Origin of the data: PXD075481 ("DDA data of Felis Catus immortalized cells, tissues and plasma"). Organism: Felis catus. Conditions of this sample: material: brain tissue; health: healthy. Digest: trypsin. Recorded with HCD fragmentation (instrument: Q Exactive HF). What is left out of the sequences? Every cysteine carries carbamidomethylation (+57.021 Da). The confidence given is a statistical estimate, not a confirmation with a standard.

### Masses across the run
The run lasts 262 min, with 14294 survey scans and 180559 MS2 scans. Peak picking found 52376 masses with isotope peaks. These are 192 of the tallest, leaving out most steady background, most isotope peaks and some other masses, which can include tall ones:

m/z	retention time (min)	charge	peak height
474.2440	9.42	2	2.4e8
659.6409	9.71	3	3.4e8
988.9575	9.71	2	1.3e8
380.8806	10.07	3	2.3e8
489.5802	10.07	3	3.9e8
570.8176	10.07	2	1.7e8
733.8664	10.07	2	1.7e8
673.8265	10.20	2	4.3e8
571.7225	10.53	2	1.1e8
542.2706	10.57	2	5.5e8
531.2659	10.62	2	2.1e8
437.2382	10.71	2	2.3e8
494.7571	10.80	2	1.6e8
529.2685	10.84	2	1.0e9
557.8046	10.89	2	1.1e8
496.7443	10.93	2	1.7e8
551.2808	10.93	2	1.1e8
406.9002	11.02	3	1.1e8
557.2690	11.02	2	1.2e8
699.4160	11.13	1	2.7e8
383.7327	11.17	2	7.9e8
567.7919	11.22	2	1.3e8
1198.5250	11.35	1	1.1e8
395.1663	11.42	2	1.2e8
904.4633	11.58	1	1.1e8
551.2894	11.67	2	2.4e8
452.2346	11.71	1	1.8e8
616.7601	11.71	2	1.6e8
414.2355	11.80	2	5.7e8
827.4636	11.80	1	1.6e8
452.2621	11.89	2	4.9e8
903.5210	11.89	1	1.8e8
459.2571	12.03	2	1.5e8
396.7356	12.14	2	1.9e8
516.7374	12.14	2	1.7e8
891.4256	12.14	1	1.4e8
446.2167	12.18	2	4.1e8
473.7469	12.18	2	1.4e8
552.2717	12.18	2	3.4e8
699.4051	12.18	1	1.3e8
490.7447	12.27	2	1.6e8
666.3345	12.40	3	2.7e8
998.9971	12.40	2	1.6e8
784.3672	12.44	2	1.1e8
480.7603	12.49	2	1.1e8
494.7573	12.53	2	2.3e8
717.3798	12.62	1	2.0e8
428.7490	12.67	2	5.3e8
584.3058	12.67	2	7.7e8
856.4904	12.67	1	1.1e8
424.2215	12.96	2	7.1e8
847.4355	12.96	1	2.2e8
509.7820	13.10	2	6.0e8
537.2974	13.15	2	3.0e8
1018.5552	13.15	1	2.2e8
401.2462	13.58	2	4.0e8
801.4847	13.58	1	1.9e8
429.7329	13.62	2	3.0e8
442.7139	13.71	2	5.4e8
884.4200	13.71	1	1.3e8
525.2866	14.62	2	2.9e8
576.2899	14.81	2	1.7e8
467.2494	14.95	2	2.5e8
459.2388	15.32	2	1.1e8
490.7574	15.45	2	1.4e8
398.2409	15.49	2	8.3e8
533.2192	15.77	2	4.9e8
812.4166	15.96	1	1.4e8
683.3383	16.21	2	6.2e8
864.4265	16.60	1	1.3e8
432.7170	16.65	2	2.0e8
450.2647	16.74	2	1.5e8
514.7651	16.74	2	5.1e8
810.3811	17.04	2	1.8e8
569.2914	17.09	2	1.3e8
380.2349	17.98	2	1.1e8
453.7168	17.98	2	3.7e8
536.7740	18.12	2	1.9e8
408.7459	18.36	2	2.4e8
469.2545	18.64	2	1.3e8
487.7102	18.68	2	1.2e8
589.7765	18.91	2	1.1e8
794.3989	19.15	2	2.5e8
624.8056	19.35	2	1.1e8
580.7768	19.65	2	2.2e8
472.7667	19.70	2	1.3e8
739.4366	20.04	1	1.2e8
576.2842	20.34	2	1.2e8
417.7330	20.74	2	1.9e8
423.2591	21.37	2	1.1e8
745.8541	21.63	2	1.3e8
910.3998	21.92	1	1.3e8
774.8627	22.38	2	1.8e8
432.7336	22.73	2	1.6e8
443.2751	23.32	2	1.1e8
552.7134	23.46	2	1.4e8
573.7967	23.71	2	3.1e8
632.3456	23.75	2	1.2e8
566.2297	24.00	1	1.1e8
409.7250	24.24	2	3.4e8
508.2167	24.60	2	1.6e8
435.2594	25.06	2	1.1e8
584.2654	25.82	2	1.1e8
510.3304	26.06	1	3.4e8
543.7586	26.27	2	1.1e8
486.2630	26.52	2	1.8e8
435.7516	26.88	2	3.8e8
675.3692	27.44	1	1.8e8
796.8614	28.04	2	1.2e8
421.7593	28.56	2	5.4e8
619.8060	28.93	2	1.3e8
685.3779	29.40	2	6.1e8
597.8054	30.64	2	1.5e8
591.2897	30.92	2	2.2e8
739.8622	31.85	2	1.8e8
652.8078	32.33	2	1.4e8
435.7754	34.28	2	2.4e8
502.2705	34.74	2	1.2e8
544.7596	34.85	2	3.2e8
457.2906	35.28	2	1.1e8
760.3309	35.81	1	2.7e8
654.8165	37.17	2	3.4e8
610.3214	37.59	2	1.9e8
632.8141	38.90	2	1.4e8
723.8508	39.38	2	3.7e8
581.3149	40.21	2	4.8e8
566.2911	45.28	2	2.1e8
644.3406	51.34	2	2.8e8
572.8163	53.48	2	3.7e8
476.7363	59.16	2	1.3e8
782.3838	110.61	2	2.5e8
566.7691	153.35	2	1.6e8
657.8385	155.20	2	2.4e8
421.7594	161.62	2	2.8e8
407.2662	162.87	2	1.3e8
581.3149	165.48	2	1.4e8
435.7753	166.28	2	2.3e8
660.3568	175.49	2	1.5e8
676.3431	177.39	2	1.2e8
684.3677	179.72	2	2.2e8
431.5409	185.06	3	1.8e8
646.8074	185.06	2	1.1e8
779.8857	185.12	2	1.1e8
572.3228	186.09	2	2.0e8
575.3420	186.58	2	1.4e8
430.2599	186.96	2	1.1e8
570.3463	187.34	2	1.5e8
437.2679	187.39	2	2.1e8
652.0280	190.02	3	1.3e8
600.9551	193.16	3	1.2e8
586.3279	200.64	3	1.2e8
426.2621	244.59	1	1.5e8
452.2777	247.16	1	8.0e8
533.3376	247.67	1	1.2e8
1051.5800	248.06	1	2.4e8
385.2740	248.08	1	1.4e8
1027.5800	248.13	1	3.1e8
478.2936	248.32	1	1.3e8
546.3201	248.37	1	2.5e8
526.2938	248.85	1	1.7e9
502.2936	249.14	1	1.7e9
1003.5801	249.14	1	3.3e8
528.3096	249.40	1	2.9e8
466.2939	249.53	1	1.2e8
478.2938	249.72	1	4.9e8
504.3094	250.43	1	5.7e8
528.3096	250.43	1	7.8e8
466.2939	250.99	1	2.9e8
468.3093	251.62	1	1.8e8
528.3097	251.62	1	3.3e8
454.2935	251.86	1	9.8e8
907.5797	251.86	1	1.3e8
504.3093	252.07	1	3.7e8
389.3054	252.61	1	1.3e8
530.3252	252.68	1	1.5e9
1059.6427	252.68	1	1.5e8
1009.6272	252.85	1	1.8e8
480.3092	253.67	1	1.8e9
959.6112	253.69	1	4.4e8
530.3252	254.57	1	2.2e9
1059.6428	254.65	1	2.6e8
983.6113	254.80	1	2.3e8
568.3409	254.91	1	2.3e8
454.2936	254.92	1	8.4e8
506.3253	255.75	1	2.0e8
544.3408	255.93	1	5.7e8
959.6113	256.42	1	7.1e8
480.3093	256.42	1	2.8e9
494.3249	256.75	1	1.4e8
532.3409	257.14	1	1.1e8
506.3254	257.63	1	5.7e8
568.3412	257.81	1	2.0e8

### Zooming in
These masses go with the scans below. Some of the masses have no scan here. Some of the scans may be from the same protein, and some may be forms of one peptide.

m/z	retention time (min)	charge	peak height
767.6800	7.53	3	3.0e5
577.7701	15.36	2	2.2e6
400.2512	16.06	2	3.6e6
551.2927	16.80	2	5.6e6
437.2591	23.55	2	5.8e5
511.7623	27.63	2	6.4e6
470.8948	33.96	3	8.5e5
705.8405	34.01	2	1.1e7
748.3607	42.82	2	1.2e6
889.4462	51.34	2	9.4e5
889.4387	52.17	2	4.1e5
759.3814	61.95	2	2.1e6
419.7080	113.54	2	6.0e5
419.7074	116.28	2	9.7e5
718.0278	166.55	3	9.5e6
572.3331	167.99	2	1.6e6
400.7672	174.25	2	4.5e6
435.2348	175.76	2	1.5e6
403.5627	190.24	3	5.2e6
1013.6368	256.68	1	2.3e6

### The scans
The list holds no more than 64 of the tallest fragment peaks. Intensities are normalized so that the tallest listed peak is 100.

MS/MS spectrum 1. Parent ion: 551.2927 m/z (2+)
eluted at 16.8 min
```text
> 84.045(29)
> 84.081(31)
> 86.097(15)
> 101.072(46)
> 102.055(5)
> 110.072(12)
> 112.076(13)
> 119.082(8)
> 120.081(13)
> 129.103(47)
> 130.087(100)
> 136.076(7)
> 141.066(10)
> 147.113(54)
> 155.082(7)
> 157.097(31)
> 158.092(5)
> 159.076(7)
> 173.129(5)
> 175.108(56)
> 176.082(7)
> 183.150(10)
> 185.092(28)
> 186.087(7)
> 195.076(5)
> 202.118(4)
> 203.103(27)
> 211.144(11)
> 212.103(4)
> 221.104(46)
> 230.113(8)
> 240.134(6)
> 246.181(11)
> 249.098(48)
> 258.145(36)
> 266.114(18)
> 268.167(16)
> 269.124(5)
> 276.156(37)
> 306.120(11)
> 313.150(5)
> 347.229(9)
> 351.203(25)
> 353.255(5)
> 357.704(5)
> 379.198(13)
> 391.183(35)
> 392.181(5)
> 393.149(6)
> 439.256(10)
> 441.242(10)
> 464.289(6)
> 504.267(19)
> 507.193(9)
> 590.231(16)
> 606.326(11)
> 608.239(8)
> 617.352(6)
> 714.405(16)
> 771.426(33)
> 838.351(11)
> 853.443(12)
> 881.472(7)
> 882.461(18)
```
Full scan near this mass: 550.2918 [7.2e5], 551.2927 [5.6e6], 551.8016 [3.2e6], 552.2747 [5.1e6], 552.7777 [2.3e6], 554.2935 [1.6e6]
Explained peaks:
y1+: 147.113
y2+: 276.156
y3+: 391.183
y4+: 504.267
y5+: 617.352
y6+: 714.405
y6++: 357.704
y7+: 771.426
b2+: 203.103
y1-H2O+: 129.103
y1-NH3+: 130.087
y2-H2O+: 258.145
y8-H2O+: 881.472
y8-NH3+: 882.461
y8-H2O++: 441.242
b2-H2O+: 185.092
b3-H2O+: 313.150
a2+: 175.108
GP internal: 155.082
QG-CO internal: 158.092
PL-CO internal: 183.150
QG internal: 186.087
TQ-CO internal: 202.118
PL internal: 211.144
TQ-H2O internal: 212.103
TQ internal: 230.113
GPL internal: 268.167
PLID internal: 439.256
imm E-H2O: 84.045
imm K-NH3: 84.081
imm L/I: 86.097
imm Q: 101.072
imm E: 102.055
Suggested sequence: TTQGPLIDEK
Assignment confidence: 99%
Protein: Succinate-semialdehyde dehydrogenase (ALDH5A1, A0ABI7ZDB1)

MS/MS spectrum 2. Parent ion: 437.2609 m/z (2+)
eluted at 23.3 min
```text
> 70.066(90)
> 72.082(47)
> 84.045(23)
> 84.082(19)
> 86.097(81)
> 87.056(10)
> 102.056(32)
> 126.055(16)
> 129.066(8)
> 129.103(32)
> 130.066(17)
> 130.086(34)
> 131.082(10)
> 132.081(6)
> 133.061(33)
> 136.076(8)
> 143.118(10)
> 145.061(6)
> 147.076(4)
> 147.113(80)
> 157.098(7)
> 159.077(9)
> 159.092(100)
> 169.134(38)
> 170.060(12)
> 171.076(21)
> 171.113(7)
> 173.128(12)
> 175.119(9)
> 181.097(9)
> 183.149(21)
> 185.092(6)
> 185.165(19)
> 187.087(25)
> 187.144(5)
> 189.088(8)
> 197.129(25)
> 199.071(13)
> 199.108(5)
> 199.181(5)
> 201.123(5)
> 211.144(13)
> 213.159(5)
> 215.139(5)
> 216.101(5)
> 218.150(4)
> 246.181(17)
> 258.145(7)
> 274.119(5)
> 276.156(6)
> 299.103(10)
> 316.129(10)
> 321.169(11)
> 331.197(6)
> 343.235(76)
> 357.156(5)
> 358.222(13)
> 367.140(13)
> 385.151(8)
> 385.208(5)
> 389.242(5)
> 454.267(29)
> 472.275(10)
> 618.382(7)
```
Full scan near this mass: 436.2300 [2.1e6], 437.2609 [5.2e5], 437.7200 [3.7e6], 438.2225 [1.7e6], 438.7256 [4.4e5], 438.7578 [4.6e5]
Explained peaks:
y1+: 147.113
y2+: 218.150
y6+: 618.382
y7++: 358.222
b2+: 159.077
y1-H2O+: 129.103
y1-NH3+: 130.086
y2-NH3+: 201.123
a2+: 131.082
PSSL internal: 385.208
imm P: 70.066
imm K-NH3: 84.082
imm L/I: 86.097
Suggested sequence: ASPSSLLAK
Assignment confidence: 90%
Not ruled out: ASIAALEAK - 5%
Protein: Transmembrane protein 94 (TMEM94, A0ABI8ALH1)

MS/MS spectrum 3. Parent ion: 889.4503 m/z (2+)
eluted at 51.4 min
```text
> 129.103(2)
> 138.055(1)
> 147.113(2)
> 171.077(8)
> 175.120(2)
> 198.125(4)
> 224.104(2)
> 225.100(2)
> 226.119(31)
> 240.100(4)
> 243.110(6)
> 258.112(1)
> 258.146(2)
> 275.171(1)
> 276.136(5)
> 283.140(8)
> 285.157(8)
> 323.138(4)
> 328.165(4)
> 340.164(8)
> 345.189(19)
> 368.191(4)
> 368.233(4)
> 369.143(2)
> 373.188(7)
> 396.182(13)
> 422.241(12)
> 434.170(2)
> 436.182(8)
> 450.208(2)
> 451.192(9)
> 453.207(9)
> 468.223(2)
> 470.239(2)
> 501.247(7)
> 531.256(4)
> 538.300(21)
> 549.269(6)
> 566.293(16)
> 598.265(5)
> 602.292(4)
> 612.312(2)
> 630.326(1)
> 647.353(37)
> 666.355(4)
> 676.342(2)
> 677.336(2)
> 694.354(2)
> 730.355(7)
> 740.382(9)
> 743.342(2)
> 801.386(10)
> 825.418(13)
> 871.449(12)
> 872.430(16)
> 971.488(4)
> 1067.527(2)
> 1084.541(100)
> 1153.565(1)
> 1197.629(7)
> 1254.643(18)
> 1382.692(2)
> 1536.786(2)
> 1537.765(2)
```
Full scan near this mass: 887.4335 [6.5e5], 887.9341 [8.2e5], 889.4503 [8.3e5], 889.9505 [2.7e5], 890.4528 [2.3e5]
Explained peaks:
y1+: 175.120
y3+: 345.189
y5+: 531.256
y6+: 602.292
y8+: 730.355
y9+: 801.386
y11+: 971.488
y12+: 1084.541
y13+: 1197.629
y14+: 1254.643
y15+: 1382.692
y16++: 740.382
y17+: 1536.786
y18++: 825.418
b5+: 396.182
b8+: 694.354
y3-NH3+: 328.165
y12-NH3+: 1067.527
b3-H2O+: 224.104
b8-H2O+: 676.342
b8-NH3+: 677.336
a5+: 368.191
a8+: 666.355
P[+15.9949]G internal: 171.077
PQ-CO internal: 198.125
PQ internal: 226.119
AGE-H2O internal: 240.100
AGE internal: 258.112
GPQ internal: 283.140
GPQG internal: 340.164
P[+15.9949]GPQG internal: 453.207
P[+15.9949]GPQGL internal: 566.293
Suggested sequence: GAP[+15.9949]GPQGLP[+15.9949]GLAGAAGEP[+15.9949]GR
Assignment confidence: 70%
Protein: Collagen type III alpha 1 chain (COL3A1, A0ABI7YMF6), if the peptide is right

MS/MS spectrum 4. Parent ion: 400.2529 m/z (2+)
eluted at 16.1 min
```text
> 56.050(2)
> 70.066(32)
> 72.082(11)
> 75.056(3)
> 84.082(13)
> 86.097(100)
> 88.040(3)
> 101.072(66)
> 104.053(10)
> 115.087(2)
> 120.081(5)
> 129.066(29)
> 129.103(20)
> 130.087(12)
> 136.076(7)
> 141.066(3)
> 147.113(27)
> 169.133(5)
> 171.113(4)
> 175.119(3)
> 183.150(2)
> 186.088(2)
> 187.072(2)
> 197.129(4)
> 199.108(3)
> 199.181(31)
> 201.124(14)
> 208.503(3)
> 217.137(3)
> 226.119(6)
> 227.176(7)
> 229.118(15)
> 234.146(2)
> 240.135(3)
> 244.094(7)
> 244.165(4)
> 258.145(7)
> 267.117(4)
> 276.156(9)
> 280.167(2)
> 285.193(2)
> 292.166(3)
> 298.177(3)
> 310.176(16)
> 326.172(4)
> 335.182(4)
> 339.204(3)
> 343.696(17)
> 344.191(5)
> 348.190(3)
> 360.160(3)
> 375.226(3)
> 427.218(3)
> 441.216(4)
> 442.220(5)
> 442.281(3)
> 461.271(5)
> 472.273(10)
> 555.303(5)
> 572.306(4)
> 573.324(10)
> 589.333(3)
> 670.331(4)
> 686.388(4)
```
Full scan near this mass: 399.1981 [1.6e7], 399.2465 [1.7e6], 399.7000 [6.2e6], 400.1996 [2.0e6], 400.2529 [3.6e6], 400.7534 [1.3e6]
Explained peaks:
y1+: 147.113
y2+: 276.156
y3+: 375.226
y4+: 472.273
y5+: 573.324
b2+: 227.176
y1-H2O+: 129.103
y1-NH3+: 130.087
y2-H2O+: 258.145
a2+: 199.181
PV-CO internal: 169.133
TP-CO internal: 171.113
PV internal: 197.129
TP internal: 199.108
VE-CO internal: 201.124
VE internal: 229.118
TPV-H2O internal: 280.167
TPV internal: 298.177
PVE internal: 326.172
TPVE internal: 427.218
imm P: 70.066
imm V: 72.082
imm K-NH3: 84.082
imm L/I: 86.097
Suggested sequence: LITPVEK
Assignment confidence: 40%
Not ruled out: LLTPVEK - 40%
Protein: BRO1 domain-containing protein BROX (BROX, A0ABI7W6V4)

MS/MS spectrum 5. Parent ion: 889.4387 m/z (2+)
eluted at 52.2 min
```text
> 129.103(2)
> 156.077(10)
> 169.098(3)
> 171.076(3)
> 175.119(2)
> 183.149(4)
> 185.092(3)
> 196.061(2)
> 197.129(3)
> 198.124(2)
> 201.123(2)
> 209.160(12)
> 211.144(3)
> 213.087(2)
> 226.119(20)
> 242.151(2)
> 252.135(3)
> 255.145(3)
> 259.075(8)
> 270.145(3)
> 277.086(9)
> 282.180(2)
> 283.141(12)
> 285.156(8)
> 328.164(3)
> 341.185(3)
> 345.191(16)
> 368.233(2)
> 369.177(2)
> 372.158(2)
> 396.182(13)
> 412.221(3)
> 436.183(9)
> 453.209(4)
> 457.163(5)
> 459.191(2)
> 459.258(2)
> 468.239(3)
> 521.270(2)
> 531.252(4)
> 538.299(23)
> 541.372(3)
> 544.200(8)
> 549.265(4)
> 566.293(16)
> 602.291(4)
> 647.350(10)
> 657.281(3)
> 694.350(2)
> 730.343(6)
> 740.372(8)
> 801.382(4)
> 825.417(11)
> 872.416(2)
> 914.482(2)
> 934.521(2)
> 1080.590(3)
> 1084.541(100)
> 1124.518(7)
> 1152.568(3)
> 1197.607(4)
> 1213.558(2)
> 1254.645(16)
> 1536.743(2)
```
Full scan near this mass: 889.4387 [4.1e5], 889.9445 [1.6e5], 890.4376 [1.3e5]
Explained peaks:
y1+: 175.119
y3+: 345.191
y5+: 531.252
y6+: 602.291
y8+: 730.343
y9+: 801.382
y10+: 914.482
y12+: 1084.541
y13+: 1197.607
y14+: 1254.645
y16++: 740.372
y18++: 825.417
b5+: 396.182
b8+: 694.350
y3-NH3+: 328.164
P[+15.9949]G internal: 171.076
AP[+15.9949] internal: 185.092
PQ-CO internal: 198.124
PQ internal: 226.119
GLA internal: 242.151
GPQ internal: 283.141
QGLP[+15.9949] internal: 412.221
P[+15.9949]GPQG internal: 453.209
P[+15.9949]GPQGL internal: 566.293
Suggested sequence: GAP[+15.9949]GPQGLP[+15.9949]GLAGAAGEP[+15.9949]GR
Assignment confidence: 40%
Not ruled out: GAPGP[+15.9949]QGLP[+15.9949]GLAGAAGEP[+15.9949]GR - 35%
Protein: Collagen type III alpha 1 chain (COL3A1, A0ABI7YMF6), if the peptide is right

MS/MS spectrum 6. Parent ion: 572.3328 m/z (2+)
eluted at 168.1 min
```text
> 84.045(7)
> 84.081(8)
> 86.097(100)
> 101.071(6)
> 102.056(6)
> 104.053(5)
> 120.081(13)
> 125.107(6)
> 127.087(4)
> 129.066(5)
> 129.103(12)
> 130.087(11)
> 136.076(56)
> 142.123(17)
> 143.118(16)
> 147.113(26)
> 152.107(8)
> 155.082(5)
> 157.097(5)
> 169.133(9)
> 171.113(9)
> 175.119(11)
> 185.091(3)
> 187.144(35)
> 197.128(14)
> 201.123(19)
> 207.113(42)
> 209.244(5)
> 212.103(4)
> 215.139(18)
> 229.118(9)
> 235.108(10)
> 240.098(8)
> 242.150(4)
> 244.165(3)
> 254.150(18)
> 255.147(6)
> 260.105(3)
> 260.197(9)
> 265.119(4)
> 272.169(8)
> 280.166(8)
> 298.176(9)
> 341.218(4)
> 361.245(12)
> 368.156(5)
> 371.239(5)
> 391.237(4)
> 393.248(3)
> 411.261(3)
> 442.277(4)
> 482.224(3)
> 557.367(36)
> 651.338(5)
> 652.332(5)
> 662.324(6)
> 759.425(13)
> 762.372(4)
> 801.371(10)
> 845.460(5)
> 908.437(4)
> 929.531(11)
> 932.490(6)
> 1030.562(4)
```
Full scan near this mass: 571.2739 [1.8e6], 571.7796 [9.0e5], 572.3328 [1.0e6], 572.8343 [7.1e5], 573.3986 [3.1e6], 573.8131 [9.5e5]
Explained peaks:
y1+: 147.113
y2+: 260.197
y3+: 361.245
y5+: 557.367
y7+: 759.425
y9+: 929.531
b2+: 215.139
y1-H2O+: 129.103
y1-NH3+: 130.087
b2-H2O+: 197.128
b3-H2O+: 254.150
a2+: 187.144
a3+: 244.165
GI-CO internal: 143.118
GI internal: 171.113
IS internal: 201.123
PVT-H2O internal: 280.166
PVT internal: 298.176
PVTI internal: 411.261
imm K-NH3: 84.081
imm L/I: 86.097
Suggested sequence: LTGISDPVTIK
Assignment confidence: 99%
Protein: Olfactomedin-like domain-containing protein (OLFM1, A0ABI7VXG6)

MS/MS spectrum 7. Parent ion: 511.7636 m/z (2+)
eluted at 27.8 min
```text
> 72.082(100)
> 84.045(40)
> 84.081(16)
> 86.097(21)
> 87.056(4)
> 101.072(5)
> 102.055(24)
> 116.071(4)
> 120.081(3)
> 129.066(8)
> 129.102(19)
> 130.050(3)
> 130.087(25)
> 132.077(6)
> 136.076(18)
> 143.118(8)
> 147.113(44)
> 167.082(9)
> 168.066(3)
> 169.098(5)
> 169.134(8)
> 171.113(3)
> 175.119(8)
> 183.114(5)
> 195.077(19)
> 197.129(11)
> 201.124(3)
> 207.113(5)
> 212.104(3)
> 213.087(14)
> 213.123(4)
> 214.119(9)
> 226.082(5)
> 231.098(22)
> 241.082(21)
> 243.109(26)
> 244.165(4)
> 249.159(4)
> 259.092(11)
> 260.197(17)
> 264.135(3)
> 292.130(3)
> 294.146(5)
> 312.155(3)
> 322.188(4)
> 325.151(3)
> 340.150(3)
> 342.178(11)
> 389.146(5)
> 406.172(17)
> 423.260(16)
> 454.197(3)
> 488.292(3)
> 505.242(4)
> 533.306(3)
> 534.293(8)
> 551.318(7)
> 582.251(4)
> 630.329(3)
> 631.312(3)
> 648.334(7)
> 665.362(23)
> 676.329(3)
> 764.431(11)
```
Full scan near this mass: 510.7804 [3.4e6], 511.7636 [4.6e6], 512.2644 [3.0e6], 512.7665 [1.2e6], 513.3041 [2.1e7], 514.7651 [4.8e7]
Explained peaks:
y1+: 147.113
y2+: 260.197
y3+: 423.260
y4+: 551.318
y5+: 665.362
y6+: 764.431
b2+: 259.092
y1-H2O+: 129.102
y1-NH3+: 130.087
y4-H2O+: 533.306
y4-NH3+: 534.293
y5-NH3+: 648.334
b2-H2O+: 241.082
b3-H2O+: 340.150
b4-H2O+: 454.197
b5-H2O+: 582.251
a1+: 102.055
a2+: 231.098
VN internal: 214.119
NQ internal: 243.109
QY-CO internal: 264.135
QY internal: 292.130
VNQ internal: 342.178
NQY internal: 406.172
VNQY internal: 505.242
imm V: 72.082
imm E-H2O: 84.045
imm K-NH3: 84.081
imm L/I: 86.097
imm N: 87.056
imm Q: 101.072
imm Y: 136.076
Suggested sequence: EEVNQYLK
Assignment confidence: 99%
Protein: peptidyl-tRNA hydrolase (PTRHD1, A0ABI7WXJ5)

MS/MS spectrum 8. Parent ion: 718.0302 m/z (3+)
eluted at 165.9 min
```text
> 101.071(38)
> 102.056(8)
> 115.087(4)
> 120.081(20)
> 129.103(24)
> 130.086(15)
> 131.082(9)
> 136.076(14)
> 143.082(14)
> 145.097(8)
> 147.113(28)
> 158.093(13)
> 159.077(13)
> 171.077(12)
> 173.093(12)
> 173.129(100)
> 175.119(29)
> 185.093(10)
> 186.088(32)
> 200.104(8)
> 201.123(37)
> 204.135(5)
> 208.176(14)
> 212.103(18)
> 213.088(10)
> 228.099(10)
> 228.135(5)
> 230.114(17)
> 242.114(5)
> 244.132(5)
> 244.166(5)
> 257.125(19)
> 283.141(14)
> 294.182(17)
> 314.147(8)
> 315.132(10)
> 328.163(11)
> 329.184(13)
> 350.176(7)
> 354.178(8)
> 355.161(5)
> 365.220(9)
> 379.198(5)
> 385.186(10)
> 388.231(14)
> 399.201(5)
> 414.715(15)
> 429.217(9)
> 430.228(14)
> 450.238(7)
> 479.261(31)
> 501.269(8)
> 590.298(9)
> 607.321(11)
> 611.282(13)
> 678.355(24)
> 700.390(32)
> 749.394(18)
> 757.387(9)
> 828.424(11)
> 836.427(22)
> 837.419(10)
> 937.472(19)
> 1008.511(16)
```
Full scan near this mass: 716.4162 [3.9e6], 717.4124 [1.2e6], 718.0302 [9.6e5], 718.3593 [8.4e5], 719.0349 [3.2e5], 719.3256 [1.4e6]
Explained peaks:
y1+: 147.113
y2+: 294.182
y3+: 365.220
y4+: 479.261
y5+: 607.321
y6+: 678.355
y7+: 749.394
y8+: 836.427
y9+: 937.472
y10+: 1008.511
b2+: 201.123
b3+: 329.184
b4+: 430.228
b5+: 501.269
b8+: 757.387
b9+: 828.424
y1-H2O+: 129.103
y1-NH3+: 130.086
y5-NH3+: 590.298
a2+: 173.129
AA-CO internal: 115.087
AS-CO internal: 131.082
AA internal: 143.082
TA-CO internal: 145.097
AN-CO internal: 158.093
AS internal: 159.077
TA internal: 173.093
AN internal: 186.088
AQ internal: 200.104
QT-H2O internal: 212.103
VQ internal: 228.135
QT internal: 230.114
TAA internal: 244.132
AAN internal: 257.125
AQN internal: 314.147
AAAN internal: 328.163
AAQN internal: 385.186
imm Q: 101.071
imm F: 120.081
Suggested sequence: TVQTAAANAASSAATSAAQNAFK
Assignment confidence: 99%
Protein: Secretory carrier-associated membrane protein (SCAMP1, A0ABI7Y9M7)

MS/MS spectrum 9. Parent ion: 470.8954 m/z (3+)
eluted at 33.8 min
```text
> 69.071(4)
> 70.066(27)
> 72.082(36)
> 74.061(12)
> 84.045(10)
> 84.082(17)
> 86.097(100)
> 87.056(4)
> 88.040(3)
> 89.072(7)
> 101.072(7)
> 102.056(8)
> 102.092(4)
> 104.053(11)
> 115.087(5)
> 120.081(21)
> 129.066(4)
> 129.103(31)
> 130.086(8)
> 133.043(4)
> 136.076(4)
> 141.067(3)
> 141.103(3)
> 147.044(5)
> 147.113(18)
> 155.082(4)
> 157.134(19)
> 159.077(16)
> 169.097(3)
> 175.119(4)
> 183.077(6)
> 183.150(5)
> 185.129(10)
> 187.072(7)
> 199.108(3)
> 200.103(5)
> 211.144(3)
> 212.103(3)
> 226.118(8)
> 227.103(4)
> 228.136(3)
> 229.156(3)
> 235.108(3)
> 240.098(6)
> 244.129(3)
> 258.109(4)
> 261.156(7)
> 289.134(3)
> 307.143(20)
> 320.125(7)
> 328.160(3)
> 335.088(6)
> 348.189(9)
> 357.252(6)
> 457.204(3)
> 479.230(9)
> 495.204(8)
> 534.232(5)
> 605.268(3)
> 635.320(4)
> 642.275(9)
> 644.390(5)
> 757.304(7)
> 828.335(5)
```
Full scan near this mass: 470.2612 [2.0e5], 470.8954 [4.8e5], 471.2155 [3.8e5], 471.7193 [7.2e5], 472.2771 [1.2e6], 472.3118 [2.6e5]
Explained peaks:
y1+: 147.113
y1++: 74.061
y2+: 261.156
y3+: 348.189
y4+: 479.230
y6+: 635.320
b2+: 200.103
b3+: 328.160
b4+: 457.204
y1-H2O+: 129.103
y1-NH3+: 130.086
y2-NH3+: 244.129
b2-NH3+: 183.077
imm V: 72.082
imm E-H2O: 84.045
imm K-NH3: 84.082
imm N: 87.056
imm Q: 101.072
imm E: 102.056
imm M: 104.053
imm F: 120.081
Suggested sequence: AQQEFATGVMSNK
Assignment confidence: 99%
Protein: Secretory carrier-associated membrane protein (SCAMP1, A0ABI7Y9M7)
Probable second peptide in the scan: IADFGMCK (2+), giving b2+ 185.129, y2+ 307.143, y4+ 495.204, y5+ 642.275, y6+ 757.304, y7+ 828.335

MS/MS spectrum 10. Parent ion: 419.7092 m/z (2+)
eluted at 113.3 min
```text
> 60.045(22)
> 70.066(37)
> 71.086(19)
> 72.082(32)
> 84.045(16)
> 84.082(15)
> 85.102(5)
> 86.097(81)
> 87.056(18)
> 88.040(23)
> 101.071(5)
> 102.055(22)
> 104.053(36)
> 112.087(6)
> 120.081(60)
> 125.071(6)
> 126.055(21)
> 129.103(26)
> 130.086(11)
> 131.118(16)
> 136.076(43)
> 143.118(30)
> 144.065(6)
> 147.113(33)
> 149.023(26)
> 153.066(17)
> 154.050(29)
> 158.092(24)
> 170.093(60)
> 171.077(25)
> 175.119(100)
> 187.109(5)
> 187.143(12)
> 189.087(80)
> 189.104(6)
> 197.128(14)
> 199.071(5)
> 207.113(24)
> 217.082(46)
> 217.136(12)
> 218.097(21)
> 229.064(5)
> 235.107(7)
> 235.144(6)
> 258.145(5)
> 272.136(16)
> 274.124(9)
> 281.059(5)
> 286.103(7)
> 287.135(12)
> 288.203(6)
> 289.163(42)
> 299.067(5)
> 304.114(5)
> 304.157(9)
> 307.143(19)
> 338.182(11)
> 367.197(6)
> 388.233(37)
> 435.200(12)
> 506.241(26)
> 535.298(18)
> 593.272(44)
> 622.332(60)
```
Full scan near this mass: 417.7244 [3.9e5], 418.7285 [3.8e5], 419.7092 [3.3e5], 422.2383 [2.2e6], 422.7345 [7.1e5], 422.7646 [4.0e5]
Explained peaks:
y1+: 175.119
y3+: 289.163
y4+: 388.233
y5+: 535.298
y6+: 622.332
b2+: 217.082
b3+: 304.114
y1-NH3+: 158.092
y3-NH3+: 272.136
b2-H2O+: 199.071
b3-H2O+: 286.103
a1+: 60.045
a2+: 189.087
imm V: 72.082
imm E-H2O: 84.045
imm E: 102.055
imm R-NH3: 112.087
imm F: 120.081
Suggested sequence: SESFVGGR
Assignment confidence: 99%
Protein: Succinate-semialdehyde dehydrogenase (ALDH5A1, A0ABI7ZDB1)

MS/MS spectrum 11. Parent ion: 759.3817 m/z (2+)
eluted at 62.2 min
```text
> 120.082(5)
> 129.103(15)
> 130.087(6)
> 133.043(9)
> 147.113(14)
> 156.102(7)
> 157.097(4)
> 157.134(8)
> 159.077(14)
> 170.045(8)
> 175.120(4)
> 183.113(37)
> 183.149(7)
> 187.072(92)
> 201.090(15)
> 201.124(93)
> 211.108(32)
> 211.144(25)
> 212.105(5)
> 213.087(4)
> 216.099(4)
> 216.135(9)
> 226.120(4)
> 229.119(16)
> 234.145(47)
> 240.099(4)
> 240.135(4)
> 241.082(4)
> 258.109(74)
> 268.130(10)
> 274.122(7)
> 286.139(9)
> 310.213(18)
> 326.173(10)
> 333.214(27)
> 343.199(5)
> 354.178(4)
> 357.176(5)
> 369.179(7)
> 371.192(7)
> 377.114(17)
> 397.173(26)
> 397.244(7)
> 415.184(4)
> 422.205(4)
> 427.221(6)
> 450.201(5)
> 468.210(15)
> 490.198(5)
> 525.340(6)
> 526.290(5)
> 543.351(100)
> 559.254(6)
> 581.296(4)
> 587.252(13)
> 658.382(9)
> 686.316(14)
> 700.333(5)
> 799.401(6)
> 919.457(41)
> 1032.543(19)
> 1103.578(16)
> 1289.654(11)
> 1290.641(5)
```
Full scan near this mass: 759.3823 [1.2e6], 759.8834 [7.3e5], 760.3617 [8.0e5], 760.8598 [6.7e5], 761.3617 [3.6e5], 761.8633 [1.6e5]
Explained peaks:
y1+: 147.113
y2+: 234.145
y3+: 333.214
y5+: 543.351
y6+: 658.382
y8+: 919.457
y9+: 1032.543
y10+: 1103.578
y12+: 1289.654
b2+: 229.119
b3+: 286.139
b4+: 415.184
y1-H2O+: 129.103
y1-NH3+: 130.087
y2-H2O+: 216.135
y5-H2O+: 525.340
b2-H2O+: 211.108
b3-H2O+: 268.130
b4-H2O+: 397.173
b5-H2O+: 468.210
b6-H2O+: 581.296
a2+: 201.124
VG internal: 157.097
GE-CO internal: 159.077
PL-CO internal: 183.149
GE internal: 187.072
PL internal: 211.144
DP internal: 213.087
GEA-H2O internal: 240.099
GEA internal: 258.109
LC internal: 274.122
PLV internal: 310.213
DPL internal: 326.173
VGEA internal: 357.176
GEAL internal: 371.192
CTD internal: 377.114
PLVS internal: 397.244
TDPL internal: 427.221
LCTD internal: 490.198
imm C(cam): 133.043
Suggested sequence: EVGEALCTDPLVSK
Assignment confidence: 99%
Protein: Succinate-semialdehyde dehydrogenase (ALDH5A1, A0ABI7ZDB1)

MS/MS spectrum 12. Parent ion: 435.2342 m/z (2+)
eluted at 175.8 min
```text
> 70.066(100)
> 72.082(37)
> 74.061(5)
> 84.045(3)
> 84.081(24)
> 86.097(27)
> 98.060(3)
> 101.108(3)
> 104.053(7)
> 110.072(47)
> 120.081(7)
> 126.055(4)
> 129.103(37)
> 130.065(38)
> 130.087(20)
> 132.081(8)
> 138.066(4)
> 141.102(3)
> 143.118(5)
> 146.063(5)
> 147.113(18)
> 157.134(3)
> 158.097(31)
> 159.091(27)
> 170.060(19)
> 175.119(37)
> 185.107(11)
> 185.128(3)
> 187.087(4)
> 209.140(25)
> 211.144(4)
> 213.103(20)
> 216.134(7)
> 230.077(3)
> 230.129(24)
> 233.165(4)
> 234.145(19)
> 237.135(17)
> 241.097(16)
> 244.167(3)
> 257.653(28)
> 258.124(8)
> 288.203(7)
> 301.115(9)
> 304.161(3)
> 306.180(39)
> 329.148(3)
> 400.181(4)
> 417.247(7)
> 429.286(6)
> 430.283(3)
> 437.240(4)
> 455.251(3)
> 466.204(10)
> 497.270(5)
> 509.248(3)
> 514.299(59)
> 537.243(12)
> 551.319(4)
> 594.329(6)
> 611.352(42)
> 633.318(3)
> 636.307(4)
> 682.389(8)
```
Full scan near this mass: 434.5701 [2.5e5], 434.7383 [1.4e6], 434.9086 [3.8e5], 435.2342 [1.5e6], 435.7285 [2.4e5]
Explained peaks:
y1+: 147.113
y2+: 234.145
y6+: 633.318
b2+: 237.135
b4+: 466.204
b5+: 537.243
b6+: 636.307
y1-H2O+: 129.103
y1-NH3+: 130.087
y2-H2O+: 216.134
a2+: 209.140
a5+: 509.248
NDA internal: 301.115
VND internal: 329.148
VNDA internal: 400.181
imm V: 72.082
imm K-NH3: 84.081
imm K: 101.108
imm H: 110.072
Suggested sequence: HVNDAVSK
Assignment confidence: 99%
Protein: Succinate-semialdehyde dehydrogenase (ALDH5A1, A0ABI7ZDB1)
Probable second peptide in the scan: WAPPLER (2+), giving y1+ 175.119, b2+ 258.124, y2+ 304.161, y3+ 417.247, y4+ 514.299, y5+ 611.352, y6+ 682.389

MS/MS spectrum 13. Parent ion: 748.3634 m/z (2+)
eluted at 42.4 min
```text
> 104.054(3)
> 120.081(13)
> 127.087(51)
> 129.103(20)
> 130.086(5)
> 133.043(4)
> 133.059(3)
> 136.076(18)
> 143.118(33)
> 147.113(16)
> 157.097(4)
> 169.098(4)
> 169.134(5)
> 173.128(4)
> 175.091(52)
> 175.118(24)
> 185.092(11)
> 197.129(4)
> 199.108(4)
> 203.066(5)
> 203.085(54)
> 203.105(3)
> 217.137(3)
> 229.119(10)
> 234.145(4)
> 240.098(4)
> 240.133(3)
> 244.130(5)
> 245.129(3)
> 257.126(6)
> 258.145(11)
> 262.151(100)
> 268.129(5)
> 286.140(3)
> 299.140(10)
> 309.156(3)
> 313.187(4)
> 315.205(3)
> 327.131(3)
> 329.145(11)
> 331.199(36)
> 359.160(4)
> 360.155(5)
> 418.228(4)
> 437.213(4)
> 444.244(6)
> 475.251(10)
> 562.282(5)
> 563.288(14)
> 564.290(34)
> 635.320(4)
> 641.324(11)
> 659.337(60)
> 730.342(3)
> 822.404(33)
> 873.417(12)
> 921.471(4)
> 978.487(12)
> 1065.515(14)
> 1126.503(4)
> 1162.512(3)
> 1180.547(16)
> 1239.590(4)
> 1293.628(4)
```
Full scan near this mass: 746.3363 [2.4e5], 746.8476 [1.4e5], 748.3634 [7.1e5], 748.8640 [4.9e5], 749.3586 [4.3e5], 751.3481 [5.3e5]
Explained peaks:
y1+: 147.113
y2+: 234.145
y3+: 331.199
y4+: 418.228
y5+: 475.251
y6+: 562.282
y7+: 659.337
y8+: 822.404
y9+: 921.471
y10+: 978.487
y11+: 1065.515
y12+: 1180.547
y13+: 1293.628
b2+: 203.085
y1-H2O+: 129.103
y1-NH3+: 130.086
y3-H2O+: 313.187
y7-H2O+: 641.324
a2+: 175.091
GV internal: 157.097
PS internal: 185.092
DS internal: 203.066
LD internal: 229.119
SGV internal: 244.130
PSGS internal: 329.145
imm M: 104.054
imm Y: 136.076
Suggested sequence: AMLDSGVYPSGSPSK
Assignment confidence: 99%
Protein: Biogenesis of lysosome-related organelles complex 1 subunit 7 (A0ABI7WT66)

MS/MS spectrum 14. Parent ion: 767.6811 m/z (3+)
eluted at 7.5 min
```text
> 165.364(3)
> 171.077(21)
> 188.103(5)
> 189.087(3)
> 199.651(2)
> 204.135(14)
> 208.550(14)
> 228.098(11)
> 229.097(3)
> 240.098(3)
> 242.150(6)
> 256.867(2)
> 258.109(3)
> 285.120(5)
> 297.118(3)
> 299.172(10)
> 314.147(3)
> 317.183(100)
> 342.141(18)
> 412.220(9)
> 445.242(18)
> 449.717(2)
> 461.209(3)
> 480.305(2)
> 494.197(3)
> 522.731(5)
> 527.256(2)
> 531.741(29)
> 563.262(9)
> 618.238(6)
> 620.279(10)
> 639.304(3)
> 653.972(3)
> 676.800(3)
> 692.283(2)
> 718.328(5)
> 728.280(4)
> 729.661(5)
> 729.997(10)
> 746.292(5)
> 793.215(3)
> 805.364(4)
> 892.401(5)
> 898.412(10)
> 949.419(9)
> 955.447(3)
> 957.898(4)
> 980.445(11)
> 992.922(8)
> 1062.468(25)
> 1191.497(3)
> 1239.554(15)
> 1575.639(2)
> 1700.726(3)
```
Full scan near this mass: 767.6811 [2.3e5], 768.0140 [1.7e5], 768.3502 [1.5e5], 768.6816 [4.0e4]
Explained peaks:
y2+: 204.135
y3+: 317.183
y5+: 445.242
y8+: 718.328
y9+: 805.364
y10+: 892.401
y11+: 949.419
y12+: 1062.468
y12++: 531.741
y13+: 1191.497
y21++: 980.445
y24+++: 729.661
b3+: 228.098
b4+: 285.120
b5+: 342.141
b12++: 527.256
b14+: 1239.554
b14++: 620.279
b15++: 676.800
b23++: 992.922
y3-H2O+: 299.172
y12-H2O++: 522.731
b7-H2O+: 494.197
a5+: 314.147
GP[+15.9949] internal: 171.077
P[+15.9949]GS-H2O internal: 240.098
P[+15.9949]K internal: 242.150
P[+15.9949]GS internal: 258.109
P[+15.9949]GP[+15.9949]K internal: 412.220
y24+++ isotope: 729.997
Suggested sequence: GGP[+15.9949]GGP[+15.9949]GP[+15.9949]KGDKGEP[+15.9949]GSSGTDGAP[+15.9949]GK
Assignment confidence: 70%
Protein: Collagen type III alpha 1 chain (COL3A1, A0ABI7YMF6), if the peptide is right

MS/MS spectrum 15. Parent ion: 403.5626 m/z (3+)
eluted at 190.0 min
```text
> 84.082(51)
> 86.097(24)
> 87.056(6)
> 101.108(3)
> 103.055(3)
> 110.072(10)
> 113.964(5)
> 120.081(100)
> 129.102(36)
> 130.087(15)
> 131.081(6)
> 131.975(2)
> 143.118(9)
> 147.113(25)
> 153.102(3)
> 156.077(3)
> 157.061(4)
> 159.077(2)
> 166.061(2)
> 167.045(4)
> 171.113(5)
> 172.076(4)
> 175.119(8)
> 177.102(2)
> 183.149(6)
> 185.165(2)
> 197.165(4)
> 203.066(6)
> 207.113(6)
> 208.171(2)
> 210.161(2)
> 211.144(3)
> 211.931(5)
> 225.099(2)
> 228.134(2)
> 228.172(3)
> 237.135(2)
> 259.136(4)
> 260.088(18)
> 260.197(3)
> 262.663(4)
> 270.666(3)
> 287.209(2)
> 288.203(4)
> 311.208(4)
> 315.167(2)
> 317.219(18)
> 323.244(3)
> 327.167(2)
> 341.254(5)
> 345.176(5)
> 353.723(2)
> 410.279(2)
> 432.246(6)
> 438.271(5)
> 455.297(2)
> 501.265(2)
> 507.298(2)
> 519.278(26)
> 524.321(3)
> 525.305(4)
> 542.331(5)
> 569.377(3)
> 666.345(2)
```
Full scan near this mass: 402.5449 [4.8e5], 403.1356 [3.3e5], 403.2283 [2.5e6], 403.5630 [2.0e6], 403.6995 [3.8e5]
Explained peaks: no ion series assigned
Suggested sequence: not identified

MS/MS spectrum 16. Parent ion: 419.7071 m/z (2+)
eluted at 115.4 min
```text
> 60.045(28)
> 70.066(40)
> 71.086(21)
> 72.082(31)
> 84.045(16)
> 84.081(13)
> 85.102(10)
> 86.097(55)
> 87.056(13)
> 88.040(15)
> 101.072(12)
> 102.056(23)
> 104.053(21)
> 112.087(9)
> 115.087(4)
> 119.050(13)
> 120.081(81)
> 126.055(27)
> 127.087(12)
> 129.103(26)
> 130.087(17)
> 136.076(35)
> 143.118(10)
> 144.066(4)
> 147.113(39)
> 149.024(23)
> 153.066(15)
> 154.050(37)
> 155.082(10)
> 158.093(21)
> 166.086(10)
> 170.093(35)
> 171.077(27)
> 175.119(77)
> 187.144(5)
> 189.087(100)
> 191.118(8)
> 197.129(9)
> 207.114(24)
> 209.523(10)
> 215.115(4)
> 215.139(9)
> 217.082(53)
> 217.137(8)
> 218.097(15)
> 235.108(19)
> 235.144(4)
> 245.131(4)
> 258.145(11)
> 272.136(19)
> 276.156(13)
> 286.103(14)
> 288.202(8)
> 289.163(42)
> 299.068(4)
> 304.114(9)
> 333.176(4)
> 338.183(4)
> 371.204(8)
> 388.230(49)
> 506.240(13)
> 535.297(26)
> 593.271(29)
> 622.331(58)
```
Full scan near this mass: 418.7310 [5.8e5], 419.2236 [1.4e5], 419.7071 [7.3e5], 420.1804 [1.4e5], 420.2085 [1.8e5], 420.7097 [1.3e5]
The same precursor as scan 10, but 2 min later. The peaks in common include that scan's b2+, b3+, y1+, y3+, y4+, y5+ and y6+.
Explained peaks:
y1+: 175.119
y3+: 289.163
y4+: 388.230
y5+: 535.297
y6+: 622.331
b2+: 217.082
b3+: 304.114
y1-NH3+: 158.093
y2-NH3+: 215.115
y3-NH3+: 272.136
y4-NH3+: 371.204
b3-H2O+: 286.103
a1+: 60.045
a2+: 189.087
SF-CO internal: 207.114
SF internal: 235.108
imm V: 72.082
imm E-H2O: 84.045
imm E: 102.056
imm R-NH3: 112.087
imm F: 120.081
Suggested sequence: SESFVGGR
Assignment confidence: 99%
Protein: Succinate-semialdehyde dehydrogenase (ALDH5A1, A0ABI7ZDB1)

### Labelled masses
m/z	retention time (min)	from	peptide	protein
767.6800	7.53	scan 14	GGP[+15.9949]GGP[+15.9949]GP[+15.9949]KGDKGEP[+15.9949]GSSGTDGAP[+15.9949]GK (uncertain)	COL3A1, if the peptide is right
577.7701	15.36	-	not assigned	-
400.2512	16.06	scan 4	LITPVEK (I or L uncertain)	BROX
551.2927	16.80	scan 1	TTQGPLIDEK	ALDH5A1
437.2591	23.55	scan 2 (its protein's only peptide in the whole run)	ASPSSLLAK	TMEM94 (rests on one peptide)
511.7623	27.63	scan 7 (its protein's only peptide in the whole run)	EEVNQYLK	PTRHD1 (rests on one peptide)
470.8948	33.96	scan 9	AQQEFATGVMSNK	SCAMP1
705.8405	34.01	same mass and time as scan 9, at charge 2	AQQEFATGVMSNK	SCAMP1
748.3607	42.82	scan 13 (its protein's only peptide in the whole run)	AMLDSGVYPSGSPSK	Biogenesis of lysosome-related organelles complex 1 subunit 7 (A0ABI7WT66) (rests on one peptide)
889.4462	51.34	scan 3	GAP[+15.9949]GPQGLP[+15.9949]GLAGAAGEP[+15.9949]GR (uncertain)	COL3A1, if the peptide is right
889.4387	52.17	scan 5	GAP[+15.9949]GPQGLP[+15.9949]GLAGAAGEP[+15.9949]GR (only a guess)	COL3A1, if the peptide is right
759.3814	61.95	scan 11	EVGEALCTDPLVSK	ALDH5A1
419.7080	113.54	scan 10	SESFVGGR	ALDH5A1
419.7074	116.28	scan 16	SESFVGGR	ALDH5A1
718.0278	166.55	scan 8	TVQTAAANAASSAATSAAQNAFK	SCAMP1
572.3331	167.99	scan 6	LTGISDPVTIK	OLFM1
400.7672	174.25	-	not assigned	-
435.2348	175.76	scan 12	HVNDAVSK	ALDH5A1
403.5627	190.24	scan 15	not assigned	-
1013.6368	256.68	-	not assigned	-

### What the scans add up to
- Scans 1, 10, 11, 12 and 16: 4 peptides of Succinate-semialdehyde dehydrogenase (ALDH5A1, A0ABI7ZDB1). These scans cover residues 49-56, 254-267, 366-375 and 383-390 of its 523 residues.
- Scans 8 and 9: 2 peptides of Secretory carrier-associated membrane protein (SCAMP1, A0ABI7Y9M7). These scans cover residues 301-336 of its 340 residues.